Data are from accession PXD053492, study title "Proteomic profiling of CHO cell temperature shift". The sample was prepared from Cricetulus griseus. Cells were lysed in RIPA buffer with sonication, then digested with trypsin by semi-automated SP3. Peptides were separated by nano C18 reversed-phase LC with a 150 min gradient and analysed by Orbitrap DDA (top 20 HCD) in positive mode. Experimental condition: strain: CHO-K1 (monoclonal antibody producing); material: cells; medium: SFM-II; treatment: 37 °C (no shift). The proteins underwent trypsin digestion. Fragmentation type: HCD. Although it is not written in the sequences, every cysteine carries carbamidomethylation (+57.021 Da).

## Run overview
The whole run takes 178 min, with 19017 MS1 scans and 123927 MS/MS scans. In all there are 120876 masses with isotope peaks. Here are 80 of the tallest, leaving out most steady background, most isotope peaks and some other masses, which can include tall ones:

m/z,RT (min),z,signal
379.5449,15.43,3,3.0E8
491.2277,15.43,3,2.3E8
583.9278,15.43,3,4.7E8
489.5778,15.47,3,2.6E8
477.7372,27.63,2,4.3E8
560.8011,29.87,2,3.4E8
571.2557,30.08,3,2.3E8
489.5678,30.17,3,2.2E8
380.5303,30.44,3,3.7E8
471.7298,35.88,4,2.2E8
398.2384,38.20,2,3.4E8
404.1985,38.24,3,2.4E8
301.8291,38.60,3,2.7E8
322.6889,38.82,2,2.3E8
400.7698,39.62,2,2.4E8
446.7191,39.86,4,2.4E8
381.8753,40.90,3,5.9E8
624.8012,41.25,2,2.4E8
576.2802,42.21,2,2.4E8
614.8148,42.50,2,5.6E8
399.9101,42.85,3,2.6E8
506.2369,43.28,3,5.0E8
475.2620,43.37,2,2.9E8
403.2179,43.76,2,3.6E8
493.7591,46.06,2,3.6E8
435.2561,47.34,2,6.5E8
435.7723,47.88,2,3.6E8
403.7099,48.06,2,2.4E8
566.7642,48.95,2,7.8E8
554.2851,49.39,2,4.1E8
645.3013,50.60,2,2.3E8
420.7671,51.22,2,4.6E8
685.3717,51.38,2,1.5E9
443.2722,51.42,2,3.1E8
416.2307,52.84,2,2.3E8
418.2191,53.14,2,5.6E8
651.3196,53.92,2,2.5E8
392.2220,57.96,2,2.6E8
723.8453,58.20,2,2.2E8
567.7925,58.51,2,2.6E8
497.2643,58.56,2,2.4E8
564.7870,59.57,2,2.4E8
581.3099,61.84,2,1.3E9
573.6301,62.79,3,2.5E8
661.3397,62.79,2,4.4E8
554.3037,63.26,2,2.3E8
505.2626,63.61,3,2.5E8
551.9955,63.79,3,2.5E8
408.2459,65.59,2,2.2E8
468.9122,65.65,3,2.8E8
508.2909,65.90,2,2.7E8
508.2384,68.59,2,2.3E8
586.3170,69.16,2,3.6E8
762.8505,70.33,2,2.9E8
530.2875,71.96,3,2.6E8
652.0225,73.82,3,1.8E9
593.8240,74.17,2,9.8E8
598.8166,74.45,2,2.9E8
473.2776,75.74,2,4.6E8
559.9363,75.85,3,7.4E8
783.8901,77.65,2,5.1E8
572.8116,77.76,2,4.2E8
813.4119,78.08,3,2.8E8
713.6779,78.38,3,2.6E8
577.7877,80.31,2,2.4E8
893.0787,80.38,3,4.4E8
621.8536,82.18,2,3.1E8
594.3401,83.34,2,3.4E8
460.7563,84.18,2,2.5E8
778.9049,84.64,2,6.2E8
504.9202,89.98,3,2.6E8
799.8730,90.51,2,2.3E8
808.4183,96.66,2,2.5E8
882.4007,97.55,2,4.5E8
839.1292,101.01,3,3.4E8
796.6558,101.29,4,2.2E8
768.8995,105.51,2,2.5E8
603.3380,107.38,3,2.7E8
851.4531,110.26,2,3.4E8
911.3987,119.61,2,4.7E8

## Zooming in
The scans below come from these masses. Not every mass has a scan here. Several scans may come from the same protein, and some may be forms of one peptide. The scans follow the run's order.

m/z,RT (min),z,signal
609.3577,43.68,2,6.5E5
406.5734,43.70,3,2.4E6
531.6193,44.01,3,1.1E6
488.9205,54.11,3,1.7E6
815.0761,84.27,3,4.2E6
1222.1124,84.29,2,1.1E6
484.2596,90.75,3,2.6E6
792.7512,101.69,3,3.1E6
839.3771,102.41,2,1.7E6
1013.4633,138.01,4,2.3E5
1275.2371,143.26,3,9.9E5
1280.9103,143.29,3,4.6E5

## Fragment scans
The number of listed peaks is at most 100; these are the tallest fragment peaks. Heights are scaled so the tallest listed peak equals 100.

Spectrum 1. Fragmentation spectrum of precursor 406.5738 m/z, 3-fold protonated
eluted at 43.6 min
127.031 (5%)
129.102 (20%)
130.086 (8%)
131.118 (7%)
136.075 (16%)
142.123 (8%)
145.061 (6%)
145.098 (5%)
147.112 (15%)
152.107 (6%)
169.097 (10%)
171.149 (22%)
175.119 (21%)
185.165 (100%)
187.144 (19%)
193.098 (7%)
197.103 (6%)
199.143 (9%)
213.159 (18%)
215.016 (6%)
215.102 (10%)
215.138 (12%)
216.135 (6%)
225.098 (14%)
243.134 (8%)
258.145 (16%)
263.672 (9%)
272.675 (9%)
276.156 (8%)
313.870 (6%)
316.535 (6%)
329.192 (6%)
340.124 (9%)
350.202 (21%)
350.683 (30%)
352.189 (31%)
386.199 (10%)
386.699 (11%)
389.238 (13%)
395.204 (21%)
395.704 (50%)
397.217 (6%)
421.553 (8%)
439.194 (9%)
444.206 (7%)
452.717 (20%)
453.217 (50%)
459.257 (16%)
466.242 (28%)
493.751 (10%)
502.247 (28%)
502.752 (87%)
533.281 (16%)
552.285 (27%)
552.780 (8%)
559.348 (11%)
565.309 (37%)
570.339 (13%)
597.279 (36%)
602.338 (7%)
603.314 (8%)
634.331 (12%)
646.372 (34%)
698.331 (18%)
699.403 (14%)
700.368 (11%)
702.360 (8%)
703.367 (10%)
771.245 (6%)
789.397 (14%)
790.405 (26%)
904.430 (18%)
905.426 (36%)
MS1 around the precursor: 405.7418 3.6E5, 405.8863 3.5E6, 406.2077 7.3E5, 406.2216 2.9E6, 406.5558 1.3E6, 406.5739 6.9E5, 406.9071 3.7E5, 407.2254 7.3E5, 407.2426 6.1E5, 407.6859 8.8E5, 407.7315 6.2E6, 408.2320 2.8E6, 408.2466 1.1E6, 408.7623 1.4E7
Candidate sequences:
1) TKQTISGILEK: 0.90
Fragment ions: y1 +K = 147.112 | y2 +E = 276.156 | y3 +L = 389.238 | y5 +GI = 559.348 | y6 +S = 646.372 | b4 = 459.257 | y1-H2O = 129.102 | y1-NH3 = 130.086 | y2-H2O = 258.145
Probably co-isolated: LVVDSHVQYR (3+), giving y1 = 175.119 | b2 = 213.159 | y3 = 466.242 | y4 = 565.309 | y6 = 789.397 | y7 = 904.430

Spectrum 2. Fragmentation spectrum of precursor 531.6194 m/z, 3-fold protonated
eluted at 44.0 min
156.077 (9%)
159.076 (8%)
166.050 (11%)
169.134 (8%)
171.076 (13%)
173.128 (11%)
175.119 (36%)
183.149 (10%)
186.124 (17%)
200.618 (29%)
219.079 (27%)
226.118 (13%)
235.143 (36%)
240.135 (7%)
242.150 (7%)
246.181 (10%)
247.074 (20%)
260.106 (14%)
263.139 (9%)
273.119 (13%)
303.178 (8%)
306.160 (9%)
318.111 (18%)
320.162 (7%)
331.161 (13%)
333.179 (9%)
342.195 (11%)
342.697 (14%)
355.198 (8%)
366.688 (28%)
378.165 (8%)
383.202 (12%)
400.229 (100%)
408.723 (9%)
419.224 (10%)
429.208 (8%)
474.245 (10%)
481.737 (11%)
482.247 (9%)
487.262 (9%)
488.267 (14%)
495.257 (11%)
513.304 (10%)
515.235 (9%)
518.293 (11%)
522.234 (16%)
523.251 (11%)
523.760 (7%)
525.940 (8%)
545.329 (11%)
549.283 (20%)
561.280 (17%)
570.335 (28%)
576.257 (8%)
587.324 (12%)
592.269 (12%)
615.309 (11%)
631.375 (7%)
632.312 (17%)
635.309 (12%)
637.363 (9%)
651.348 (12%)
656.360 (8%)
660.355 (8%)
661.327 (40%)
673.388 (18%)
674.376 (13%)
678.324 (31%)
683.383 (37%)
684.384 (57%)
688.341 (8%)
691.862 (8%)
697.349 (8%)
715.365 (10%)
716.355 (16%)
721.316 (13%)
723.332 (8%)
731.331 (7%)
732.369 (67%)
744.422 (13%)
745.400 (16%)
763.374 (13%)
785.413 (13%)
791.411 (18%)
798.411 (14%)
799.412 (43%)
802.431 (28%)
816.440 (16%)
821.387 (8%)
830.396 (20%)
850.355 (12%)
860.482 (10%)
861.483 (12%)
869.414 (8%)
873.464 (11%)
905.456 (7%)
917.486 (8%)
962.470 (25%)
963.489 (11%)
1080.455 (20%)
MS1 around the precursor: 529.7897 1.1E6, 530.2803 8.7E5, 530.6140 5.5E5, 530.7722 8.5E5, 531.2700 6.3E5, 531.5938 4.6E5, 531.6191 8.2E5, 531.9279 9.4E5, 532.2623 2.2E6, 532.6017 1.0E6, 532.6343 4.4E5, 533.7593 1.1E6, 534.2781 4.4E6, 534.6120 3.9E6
Candidate sequences:
1) KYGVVEGKPLSEMR: 0.99
Fragment ions: y1 +R = 175.119 | y2 +M = 306.160 | y4 +SE = 522.234 | y6 +PL = 732.369 | y6²⁺ = 366.688 | y8 +GK = 917.486 | y12²⁺ = 651.348 | b8 = 861.483 | b7-NH3 = 716.355 | p-NH3³⁺ = 525.940
Probably co-isolated: NKGEYEEAQDAIVK (3+), giving y2 = 246.181 | b4 = 429.208 | y5 = 545.329 | b5 = 592.269 | y6 = 673.388 | b6 = 721.316 | y7 = 744.422 | b7 = 850.355 | y8 = 873.464

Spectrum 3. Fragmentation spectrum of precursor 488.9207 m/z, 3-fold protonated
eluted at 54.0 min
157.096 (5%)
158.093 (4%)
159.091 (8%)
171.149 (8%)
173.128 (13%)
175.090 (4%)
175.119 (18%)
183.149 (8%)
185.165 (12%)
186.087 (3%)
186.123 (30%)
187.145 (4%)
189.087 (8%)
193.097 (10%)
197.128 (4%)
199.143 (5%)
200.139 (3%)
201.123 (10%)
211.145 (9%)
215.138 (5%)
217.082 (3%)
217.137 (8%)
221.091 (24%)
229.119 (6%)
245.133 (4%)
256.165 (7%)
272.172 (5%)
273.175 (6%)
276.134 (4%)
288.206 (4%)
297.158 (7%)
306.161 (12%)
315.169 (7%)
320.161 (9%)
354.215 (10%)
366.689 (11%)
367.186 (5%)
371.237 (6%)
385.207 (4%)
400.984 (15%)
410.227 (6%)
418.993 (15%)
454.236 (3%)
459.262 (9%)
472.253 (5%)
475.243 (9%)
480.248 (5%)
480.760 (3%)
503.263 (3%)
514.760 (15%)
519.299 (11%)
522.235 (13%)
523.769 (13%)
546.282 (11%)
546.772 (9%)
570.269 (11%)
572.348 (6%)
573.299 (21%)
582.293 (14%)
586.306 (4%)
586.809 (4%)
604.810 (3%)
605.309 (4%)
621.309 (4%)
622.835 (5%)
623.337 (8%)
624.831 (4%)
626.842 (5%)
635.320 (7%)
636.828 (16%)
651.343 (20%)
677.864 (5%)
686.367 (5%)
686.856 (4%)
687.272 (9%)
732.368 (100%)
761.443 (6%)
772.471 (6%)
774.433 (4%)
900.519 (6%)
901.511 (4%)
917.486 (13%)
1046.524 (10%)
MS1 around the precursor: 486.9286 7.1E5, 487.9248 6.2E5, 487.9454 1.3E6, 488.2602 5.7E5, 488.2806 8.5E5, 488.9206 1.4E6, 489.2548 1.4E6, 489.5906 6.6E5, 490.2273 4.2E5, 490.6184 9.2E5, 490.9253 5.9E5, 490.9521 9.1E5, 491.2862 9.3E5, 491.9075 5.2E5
Against scan 2, the neutral mass is about 128.10 Da lighter. The peaks in common include scan 2's y1, y2, y4, y6, y6²⁺, y8 and y12²⁺.
Candidate sequences:
1) YGVVEGKPLSEMR: 0.99
Fragment ions: y1 +R = 175.119 | y2 +M = 306.161 | y4 +SE = 522.235 | y5 +L = 635.320 | y6 +P = 732.368 | y6²⁺ = 366.689 | y8 +GK = 917.486 | y9 +E = 1046.524 | y9²⁺ = 523.769 | y10²⁺ +V = 573.299 | y11²⁺ +V = 622.835 | y12²⁺ +G = 651.343 | b2 +YG = 221.091 | b3 +V = 320.161 | y1-NH3 = 158.093 | y9-H2O²⁺ = 514.760 | b12-H2O²⁺ = 636.828 | a2 = 193.097 | int. GV = 157.096 | int. VV-CO = 171.149 | int. LS-CO = 173.128 | int. PL-CO = 183.149 | int. GK = 186.123 | int. SE-CO = 189.087 | int. VV = 199.143 | int. LS = 201.123 | int. PL = 211.145 | int. SE = 217.082 | int. VE = 229.119 | int. GVV = 256.165 | int. GVVE = 385.207

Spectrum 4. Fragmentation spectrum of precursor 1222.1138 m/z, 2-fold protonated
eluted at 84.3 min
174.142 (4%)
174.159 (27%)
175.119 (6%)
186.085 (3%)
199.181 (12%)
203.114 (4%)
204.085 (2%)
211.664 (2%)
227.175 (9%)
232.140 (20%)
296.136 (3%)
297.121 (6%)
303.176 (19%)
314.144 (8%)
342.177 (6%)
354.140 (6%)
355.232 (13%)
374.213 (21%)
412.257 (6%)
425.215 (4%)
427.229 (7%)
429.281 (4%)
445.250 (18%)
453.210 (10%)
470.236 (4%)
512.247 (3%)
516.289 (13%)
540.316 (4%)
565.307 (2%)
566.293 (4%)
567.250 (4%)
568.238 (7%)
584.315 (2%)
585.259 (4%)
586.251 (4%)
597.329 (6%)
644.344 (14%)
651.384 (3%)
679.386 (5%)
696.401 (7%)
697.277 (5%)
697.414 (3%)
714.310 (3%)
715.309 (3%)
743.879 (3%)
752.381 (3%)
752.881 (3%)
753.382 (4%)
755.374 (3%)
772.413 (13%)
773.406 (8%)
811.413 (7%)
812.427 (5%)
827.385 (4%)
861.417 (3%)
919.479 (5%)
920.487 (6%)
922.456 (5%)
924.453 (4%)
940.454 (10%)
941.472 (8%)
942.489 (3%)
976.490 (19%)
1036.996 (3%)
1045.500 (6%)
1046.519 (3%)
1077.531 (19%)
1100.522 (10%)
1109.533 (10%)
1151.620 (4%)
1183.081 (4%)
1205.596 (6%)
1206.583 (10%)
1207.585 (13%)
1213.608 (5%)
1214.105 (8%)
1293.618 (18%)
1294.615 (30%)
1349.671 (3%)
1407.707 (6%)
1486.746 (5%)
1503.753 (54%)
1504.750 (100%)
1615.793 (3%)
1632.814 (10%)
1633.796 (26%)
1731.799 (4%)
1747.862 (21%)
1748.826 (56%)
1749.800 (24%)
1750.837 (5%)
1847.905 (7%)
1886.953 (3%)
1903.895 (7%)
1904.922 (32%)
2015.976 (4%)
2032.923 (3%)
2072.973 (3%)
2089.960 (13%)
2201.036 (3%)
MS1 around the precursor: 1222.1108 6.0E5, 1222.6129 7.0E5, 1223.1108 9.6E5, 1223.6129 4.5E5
Candidate sequences:
1) IIQGQGVDEPLSETGFQQAAAAGR: 0.99
Fragment ions: y1 +R = 175.119 | y2 +G = 232.140 | y3 +A = 303.176 | y4 +A = 374.213 | y5 +A = 445.250 | y6 +A = 516.289 | y7 +Q = 644.344 | y8 +Q = 772.413 | y9 +F = 919.479 | y10 +G = 976.490 | y11 +T = 1077.531 | y12 +E = 1206.583 | y13 +S = 1293.618 | y15 +PL = 1503.753 | y15²⁺ = 752.381 | y16 +E = 1632.814 | y19 +GVD = 1903.895 | b2 +II = 227.175 | b3 +Q = 355.232 | b4 +G = 412.257 | b5 +Q = 540.316 | b6 +G = 597.329 | b7 +V = 696.401 | y8-NH3 = 755.374 | y15-NH3 = 1486.746 | y15-NH3²⁺ = 743.879 | y16-NH3 = 1615.793 | y22-NH3²⁺ = 1100.522 | b7-NH3 = 679.386 | b9-H2O = 922.456 | b13-NH3 = 1349.671 | a2 = 199.181 | p-NH3²⁺ = 1213.608 | int. QGQ = 314.144 | int. GQGV = 342.177 | int. IQGQ = 427.229 | y15²⁺ iso1 = 752.881 | y15²⁺ iso2 = 753.382 | y12 iso1 = 1207.585 | p-NH3²⁺ iso1 = 1214.105

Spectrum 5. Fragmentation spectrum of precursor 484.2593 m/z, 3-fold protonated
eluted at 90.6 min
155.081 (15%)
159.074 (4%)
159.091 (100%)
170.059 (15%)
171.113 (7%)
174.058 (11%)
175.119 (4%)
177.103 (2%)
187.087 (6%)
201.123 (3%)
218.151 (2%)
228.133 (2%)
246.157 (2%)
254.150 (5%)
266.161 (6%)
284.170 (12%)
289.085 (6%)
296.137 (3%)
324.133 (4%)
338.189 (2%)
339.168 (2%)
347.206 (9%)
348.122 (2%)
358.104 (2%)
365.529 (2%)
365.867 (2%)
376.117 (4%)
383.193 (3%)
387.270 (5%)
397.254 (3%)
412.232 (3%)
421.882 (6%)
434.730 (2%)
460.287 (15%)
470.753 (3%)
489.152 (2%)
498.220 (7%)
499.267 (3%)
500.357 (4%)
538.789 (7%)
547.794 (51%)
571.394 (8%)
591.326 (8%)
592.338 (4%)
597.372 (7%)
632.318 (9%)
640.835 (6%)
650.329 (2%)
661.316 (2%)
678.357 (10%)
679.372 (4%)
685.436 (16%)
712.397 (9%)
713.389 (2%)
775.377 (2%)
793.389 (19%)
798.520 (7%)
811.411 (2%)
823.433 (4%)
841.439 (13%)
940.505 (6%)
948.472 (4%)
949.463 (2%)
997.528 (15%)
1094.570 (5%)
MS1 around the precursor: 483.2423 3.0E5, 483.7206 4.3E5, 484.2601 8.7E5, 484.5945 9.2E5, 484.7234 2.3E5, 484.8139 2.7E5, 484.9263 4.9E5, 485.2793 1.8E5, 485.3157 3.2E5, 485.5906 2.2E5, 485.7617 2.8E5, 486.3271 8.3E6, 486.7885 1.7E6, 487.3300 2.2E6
Candidate sequences:
1) GLWPGVEDLSLHK: 0.99
Fragment ions: y2 +HK = 284.170 | y3 +L = 397.254 | y5 +LS = 597.372 | y6 +D = 712.397 | y7 +E = 841.439 | y8 +V = 940.505 | y8²⁺ = 470.753 | y9 +G = 997.528 | y9²⁺ = 499.267 | y10 +P = 1094.570 | y10²⁺ = 547.794 | y10³⁺ = 365.529 | y11²⁺ +W = 640.835 | b2 +GL = 171.113 | y2-H2O = 266.161 | y7-H2O = 823.433 | y10-H2O²⁺ = 538.789 | y11-NH3²⁺ = 632.318 | int. PG = 155.081 | int. LS = 201.123 | int. PGV = 254.150 | int. PGVE = 383.193 | int. PGVED = 498.220 | W immonium = 159.091 | y10³⁺ iso1 = 365.867

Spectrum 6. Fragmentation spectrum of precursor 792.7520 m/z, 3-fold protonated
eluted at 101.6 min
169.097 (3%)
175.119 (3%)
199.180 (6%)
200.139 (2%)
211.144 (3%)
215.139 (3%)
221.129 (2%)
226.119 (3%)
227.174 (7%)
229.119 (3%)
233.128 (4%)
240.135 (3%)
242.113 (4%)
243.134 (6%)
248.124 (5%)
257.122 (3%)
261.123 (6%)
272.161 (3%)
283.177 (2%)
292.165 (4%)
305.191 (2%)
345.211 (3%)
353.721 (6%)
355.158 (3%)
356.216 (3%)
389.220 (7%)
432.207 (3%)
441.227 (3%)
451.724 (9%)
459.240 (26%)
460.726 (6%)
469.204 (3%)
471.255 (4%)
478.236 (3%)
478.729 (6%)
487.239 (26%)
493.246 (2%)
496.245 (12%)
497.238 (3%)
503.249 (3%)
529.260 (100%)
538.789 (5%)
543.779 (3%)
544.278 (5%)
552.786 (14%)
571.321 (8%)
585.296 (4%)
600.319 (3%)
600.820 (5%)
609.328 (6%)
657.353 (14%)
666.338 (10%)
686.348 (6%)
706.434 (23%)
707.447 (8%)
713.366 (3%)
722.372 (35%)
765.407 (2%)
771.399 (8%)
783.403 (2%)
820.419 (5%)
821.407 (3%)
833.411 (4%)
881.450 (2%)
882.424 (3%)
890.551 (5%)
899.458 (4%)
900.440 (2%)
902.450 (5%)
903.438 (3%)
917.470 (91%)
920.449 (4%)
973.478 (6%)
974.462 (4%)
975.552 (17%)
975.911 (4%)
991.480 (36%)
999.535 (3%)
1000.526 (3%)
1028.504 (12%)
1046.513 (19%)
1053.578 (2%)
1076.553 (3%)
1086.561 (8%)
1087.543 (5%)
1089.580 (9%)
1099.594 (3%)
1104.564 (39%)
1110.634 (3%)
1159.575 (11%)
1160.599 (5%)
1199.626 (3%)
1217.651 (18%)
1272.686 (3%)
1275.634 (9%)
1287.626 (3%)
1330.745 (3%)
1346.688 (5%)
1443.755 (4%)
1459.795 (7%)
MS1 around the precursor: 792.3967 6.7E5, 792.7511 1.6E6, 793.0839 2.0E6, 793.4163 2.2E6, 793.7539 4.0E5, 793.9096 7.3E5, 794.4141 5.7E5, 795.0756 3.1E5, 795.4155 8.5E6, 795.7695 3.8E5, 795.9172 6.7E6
Candidate sequences:
1) GADKVNTFSALLLEPYKPPSTQ: 0.99
Fragment ions: y2 +TQ = 248.124 | y4 +PS = 432.207 | y5 +P = 529.260 | y6 +K = 657.353 | y7 +Y = 820.419 | y8 +P = 917.470 | y8²⁺ = 459.240 | y9 +E = 1046.513 | y11 +LL = 1272.686 | b5 = 471.255 | b6 +N = 585.296 | b7 +T = 686.348 | b8 +F = 833.411 | b9 +S = 920.449 | b9²⁺ = 460.726 | b10 +A = 991.480 | b10²⁺ = 496.245 | b11 +L = 1104.564 | b11²⁺ = 552.786 | b12 +L = 1217.651 | b12²⁺ = 609.328 | b13 +L = 1330.745 | y8-H2O = 899.458 | y8-NH3 = 900.440 | y9-H2O = 1028.504 | b4-NH3 = 355.158 | b9-H2O²⁺ = 451.724 | b10-H2O = 973.478 | b10-NH3 = 974.462 | b10-H2O²⁺ = 487.239 | b11-H2O = 1086.561 | b11-NH3 = 1087.543 | b11-H2O²⁺ = 543.779 | b11-NH3²⁺ = 544.278 | b12-H2O = 1199.626 | b12-H2O²⁺ = 600.319 | b12-NH3²⁺ = 600.820 | int. LL-CO = 199.180 | int. LE-CO = 215.139 | int. LL = 227.174 | int. PY-CO = 233.128 | int. LE = 243.134 | int. PY = 261.123 | int. SAL = 272.161 | int. YK = 292.165 | int. LLE = 356.216 | int. PYK = 389.220 | int. LEPY = 503.249
Probably co-isolated: AAPAGENPLVFLCAR (2+), giving y1 = 175.119 | b3 = 240.135 | b6 = 497.238 | y5 = 666.338 | y6 = 765.407 | y9 = 1089.580 | y12 = 1346.688

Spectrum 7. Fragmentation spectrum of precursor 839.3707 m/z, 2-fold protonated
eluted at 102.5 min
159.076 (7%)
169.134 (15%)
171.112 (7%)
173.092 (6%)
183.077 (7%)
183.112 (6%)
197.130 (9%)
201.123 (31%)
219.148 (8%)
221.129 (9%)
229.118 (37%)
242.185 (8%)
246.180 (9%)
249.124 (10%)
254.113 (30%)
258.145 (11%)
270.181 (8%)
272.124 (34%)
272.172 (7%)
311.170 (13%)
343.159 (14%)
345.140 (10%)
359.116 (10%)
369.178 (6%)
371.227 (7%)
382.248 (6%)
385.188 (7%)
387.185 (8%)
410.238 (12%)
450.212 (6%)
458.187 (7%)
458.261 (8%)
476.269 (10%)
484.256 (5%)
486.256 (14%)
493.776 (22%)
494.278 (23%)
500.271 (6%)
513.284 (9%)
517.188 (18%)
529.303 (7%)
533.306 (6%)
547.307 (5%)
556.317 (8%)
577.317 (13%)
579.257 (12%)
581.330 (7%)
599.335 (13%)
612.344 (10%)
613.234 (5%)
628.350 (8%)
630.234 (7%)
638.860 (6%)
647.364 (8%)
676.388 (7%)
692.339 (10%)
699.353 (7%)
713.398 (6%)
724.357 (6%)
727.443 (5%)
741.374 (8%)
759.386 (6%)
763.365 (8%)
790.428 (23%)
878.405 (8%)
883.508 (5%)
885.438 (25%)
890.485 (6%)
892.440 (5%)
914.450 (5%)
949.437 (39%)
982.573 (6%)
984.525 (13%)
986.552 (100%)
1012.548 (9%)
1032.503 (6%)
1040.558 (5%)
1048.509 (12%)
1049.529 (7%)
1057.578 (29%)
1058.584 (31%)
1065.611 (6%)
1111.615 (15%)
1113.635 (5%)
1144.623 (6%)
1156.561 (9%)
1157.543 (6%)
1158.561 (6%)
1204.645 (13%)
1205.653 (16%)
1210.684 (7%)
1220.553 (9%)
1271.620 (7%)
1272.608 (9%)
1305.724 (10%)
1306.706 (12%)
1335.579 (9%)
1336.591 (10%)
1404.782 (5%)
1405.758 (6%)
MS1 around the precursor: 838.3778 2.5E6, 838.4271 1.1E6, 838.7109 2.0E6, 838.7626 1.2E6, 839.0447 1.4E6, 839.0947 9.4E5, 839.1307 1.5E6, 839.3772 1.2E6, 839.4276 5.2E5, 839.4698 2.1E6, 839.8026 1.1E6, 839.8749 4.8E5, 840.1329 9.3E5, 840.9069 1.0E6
Candidate sequences:
1) (+42.01)-ASAADGDVGEALEQM(+15.99)R: 0.99
Fragment ions: y3 +QM(+15.99)R = 450.212 | y4 +E = 579.257 | y5 +L = 692.339 | y6 +A = 763.365 | y8 +GE = 949.437 | y9 +V = 1048.509 | y11 +GD = 1220.553 | y12 +D = 1335.579 | b3 +(+42.01)-ASA = 272.124 | b4 +A = 343.159 | b5 +D = 458.187 | b7 +GD = 630.234 | y8-CH4SO = 885.438 | y11-CH4SO = 1156.561 | b2-H2O = 183.077 | b3-H2O = 254.113 | a2 = 173.092 | y12 iso1 = 1336.591
Probably co-isolated: VETGVLKPGMVVTFAPVNVTTEVK (3+), giving b2 = 229.118 | y2 = 246.180 | b4 = 387.185 | y4 = 476.269 | b5 = 486.256 | y5 = 577.317 | b6 = 599.335 | y6 = 676.388 | y7 = 790.428 | y9 = 986.552 | b10 = 1012.548 | b11 = 1111.615 | b12 = 1210.684

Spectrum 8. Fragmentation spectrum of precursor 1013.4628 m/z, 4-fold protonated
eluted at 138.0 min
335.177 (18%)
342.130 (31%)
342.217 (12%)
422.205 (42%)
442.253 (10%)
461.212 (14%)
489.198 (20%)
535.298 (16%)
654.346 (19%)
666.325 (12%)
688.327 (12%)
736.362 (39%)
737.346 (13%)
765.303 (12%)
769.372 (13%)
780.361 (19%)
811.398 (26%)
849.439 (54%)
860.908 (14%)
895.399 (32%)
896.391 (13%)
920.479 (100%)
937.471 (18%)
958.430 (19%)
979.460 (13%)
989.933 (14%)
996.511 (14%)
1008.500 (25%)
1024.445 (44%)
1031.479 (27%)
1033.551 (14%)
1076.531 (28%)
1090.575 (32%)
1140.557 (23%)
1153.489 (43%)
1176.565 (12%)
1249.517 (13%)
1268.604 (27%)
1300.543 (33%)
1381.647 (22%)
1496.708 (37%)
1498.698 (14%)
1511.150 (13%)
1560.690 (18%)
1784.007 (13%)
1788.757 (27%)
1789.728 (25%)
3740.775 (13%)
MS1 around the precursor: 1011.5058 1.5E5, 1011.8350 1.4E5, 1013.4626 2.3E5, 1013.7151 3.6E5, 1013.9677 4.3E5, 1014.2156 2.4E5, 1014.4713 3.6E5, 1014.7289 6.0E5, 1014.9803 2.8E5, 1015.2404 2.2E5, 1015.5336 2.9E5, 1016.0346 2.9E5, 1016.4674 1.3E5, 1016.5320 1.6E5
Candidate sequences:
1) VKGYDNLFAMEIDPSLGVAELPDEFFEEDNMLSMGK: 0.90
Fragment ions: y3 +MGK = 335.177 | y4 +S = 422.205 | y5 +L = 535.298 | y6 +M = 666.325 | y7 +N = 780.361 | y8 +D = 895.399 | y9 +E = 1024.445 | y10 +E = 1153.489 | y11 +F = 1300.543 | y15 = 1788.757 | b8 = 937.471 | b9 +A = 1008.500 | b11 +ME = 1268.604 | b13 +ID = 1496.708 | int. PDE = 342.130 | int. MEID = 489.198 | int. PDEFFE = 765.303

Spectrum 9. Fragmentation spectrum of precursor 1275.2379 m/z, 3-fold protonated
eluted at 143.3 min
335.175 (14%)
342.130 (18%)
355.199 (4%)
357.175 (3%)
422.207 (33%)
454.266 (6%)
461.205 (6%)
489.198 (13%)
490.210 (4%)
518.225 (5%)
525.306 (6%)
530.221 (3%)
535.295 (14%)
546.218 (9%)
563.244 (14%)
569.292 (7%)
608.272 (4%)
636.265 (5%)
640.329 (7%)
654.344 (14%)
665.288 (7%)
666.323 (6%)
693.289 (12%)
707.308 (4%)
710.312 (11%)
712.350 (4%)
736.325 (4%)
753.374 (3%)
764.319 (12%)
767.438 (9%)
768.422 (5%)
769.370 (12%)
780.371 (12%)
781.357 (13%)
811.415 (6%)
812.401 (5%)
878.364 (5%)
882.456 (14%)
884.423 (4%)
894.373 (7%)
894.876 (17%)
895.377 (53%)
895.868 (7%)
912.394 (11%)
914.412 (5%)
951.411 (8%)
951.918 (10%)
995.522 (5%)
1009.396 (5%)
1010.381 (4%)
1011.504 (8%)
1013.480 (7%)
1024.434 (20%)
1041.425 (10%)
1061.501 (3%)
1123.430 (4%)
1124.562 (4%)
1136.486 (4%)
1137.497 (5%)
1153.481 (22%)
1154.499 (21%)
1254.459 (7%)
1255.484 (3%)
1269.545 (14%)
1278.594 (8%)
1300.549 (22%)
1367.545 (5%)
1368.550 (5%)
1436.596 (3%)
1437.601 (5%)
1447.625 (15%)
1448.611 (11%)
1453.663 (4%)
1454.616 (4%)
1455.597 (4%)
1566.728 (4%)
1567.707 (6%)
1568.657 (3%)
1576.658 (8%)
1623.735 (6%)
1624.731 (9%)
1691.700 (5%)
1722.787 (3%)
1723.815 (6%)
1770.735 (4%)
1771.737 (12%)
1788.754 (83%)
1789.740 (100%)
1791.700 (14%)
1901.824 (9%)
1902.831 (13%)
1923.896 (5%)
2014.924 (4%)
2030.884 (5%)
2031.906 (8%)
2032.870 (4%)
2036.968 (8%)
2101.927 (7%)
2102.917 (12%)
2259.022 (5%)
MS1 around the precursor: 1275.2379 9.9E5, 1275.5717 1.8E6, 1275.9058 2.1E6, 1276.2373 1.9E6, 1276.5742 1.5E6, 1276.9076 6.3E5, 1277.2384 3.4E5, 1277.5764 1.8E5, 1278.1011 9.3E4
Compared with scan 8, the neutral mass is about 227.13 Da lighter. Recurring here: that scan's y4, y5, y6, y7, y9, y10, y11 and y15. Shifted by that mass: that scan's b9 to 781.357 (b7 here).
Candidate sequences:
1) GYDNLFAMEIDPSLGVAELPDEFFEEDNMLSMGK: 0.99
Fragment ions: y3 +MGK = 335.175 | y4 +S = 422.207 | y5 +L = 535.295 | y6 +M = 666.323 | y7 +N = 780.371 | y9 +ED = 1024.434 | y10 +E = 1153.481 | y11 +F = 1300.549 | y12 +F = 1447.625 | y13 +E = 1576.658 | y14 +D = 1691.700 | y15 +P = 1788.754 | y15²⁺ = 894.876 | y16 +L = 1901.824 | y16²⁺ = 951.411 | y17 +E = 2030.884 | y18 +A = 2101.927 | b5 = 563.244 | b6 +F = 710.312 | b7 +A = 781.357 | b8 +M = 912.394 | b9 +E = 1041.425 | b10 +I = 1154.499 | b11 +D = 1269.545 | b14 +PSL = 1566.728 | b15 +G = 1623.735 | b16 +V = 1722.787 | y8-NH3 = 878.364 | y15-H2O = 1770.735 | y15-NH3 = 1771.737 | b5-NH3 = 546.218 | b6-NH3 = 693.289 | b7-NH3 = 764.319 | b8-H2O = 894.373 | b8-NH3 = 895.377 | b10-H2O = 1136.486 | b10-NH3 = 1137.497 | b13-NH3 = 1436.596 | int. PDE = 342.130 | int. PSLG = 355.199 | int. GVAE = 357.175 | int. PSLGV = 454.266 | int. MEID = 489.198 | int. PSLGVA = 525.306 | int. PDEFF = 636.265 | y16²⁺ iso1 = 951.918 | b13-NH3 iso1 = 1437.601 | b15 iso1 = 1624.731 | y16 iso1 = 1902.831 | y18 iso1 = 2102.917

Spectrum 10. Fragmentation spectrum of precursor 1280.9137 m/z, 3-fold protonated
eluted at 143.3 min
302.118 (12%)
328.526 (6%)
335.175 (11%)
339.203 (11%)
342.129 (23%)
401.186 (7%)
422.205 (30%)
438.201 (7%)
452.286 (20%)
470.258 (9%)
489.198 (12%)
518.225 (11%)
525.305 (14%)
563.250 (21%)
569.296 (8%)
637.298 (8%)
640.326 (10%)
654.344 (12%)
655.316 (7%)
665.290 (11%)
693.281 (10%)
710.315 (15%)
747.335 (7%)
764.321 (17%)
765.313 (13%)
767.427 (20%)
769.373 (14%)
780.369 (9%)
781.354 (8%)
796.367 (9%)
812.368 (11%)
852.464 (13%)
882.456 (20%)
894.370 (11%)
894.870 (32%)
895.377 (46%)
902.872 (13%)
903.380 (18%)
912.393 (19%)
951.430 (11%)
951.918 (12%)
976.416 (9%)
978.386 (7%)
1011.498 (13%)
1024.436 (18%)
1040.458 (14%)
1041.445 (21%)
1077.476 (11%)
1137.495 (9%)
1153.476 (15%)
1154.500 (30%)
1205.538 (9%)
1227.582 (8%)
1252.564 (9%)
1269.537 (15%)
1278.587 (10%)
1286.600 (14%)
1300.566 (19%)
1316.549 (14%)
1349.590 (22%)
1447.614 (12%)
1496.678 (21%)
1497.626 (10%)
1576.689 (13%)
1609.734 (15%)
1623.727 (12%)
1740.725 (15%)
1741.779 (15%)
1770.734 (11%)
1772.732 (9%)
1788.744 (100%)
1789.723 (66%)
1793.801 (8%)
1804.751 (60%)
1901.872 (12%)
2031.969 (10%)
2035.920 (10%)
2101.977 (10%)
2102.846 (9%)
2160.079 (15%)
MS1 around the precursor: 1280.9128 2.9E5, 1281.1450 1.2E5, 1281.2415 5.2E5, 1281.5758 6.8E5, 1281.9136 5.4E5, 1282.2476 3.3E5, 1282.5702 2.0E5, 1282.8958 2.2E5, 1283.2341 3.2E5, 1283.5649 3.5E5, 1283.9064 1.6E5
Candidate sequences:
1) GYDNLFAMEIDP(+15.99)SLGVAELPDEFFEEDNMLSMGK as its M+1 isotope: 0.65
2) GYDNLFAMEIDPSLGVAELP(+15.99)DEFFEEDNMLSMGK as its M+1 isotope: 0.25
Fragment ions, taking the likeliest candidate: y3 +MGK = 335.175 | y4 +S = 422.205 | y7 +NML = 780.369 | y9 +ED = 1024.436 | y10 +E = 1153.476 | y11 +F = 1300.566 | y12 +F = 1447.614 | y13 +E = 1576.689 | y15 +PD = 1788.744 | y15²⁺ = 894.870 | y16²⁺ +L = 951.430 | b5 = 563.250 | b6 +F = 710.315 | b7 +A = 781.354 | b8 +M = 912.393 | b9 +E = 1041.445 | b10 +I = 1154.500 | b11 +D = 1269.537 | y15-H2O = 1770.734 | b6-NH3 = 693.281 | b7-NH3 = 764.321 | b8-H2O = 894.370 | b8-NH3 = 895.377 | b10-NH3 = 1137.495 | int. PDE = 342.129 | int. P(+15.99)SLGV = 470.258 | int. MEID = 489.198 | int. PDEFFE = 765.313

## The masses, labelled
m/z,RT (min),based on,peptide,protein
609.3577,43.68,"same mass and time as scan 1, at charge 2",TKQTISGILEK,Tigar
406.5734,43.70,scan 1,TKQTISGILEK,Tigar
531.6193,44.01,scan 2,KYGVVEGKPLSEMR,Tigar
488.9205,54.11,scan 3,YGVVEGKPLSEMR,Tigar
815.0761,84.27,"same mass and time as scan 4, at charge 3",IIQGQGVDEPLSETGFQQAAAAGR,Tigar
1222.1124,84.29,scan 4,IIQGQGVDEPLSETGFQQAAAAGR,Tigar
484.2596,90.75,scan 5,GLWPGVEDLSLHK,Lysophospholipid acyltransferase 5 (G3GUQ8)
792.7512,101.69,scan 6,GADKVNTFSALLLEPYKPPSTQ,Get3
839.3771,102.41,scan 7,(+42.01)-ASAADGDVGEALEQM(+15.99)R,Lysophospholipid acyltransferase 5 (G3GUQ8)
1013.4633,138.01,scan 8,VKGYDNLFAMEIDPSLGVAELPDEFFEEDNMLSMGK,Get3
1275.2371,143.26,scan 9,GYDNLFAMEIDPSLGVAELPDEFFEEDNMLSMGK,Get3
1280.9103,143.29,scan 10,GYDNLFAMEIDP(+15.99)SLGVAELPDEFFEEDNMLSMGK as its M+1 isotope (site uncertain),Get3

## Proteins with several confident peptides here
- Scans 1, 2, 3 and 4: 4 peptides of Fructose-2,6-bisphosphatase TIGAR (Tigar, G3GUK0). These scans cover residues 21-44, 62-72 and 91-104 of its 266 residues.
- Scans 5 and 7: 2 peptides of Lysophospholipid acyltransferase 5 (I79_001429, G3GUQ8). These scans cover residues 2-30 of its 500 residues.
- Scans 6, 8, 9 and 10: 3 peptides of ATPase Asna1 (Get3, G3HCW3). These scans cover residues 94-129 and 327-348 of its 348 residues.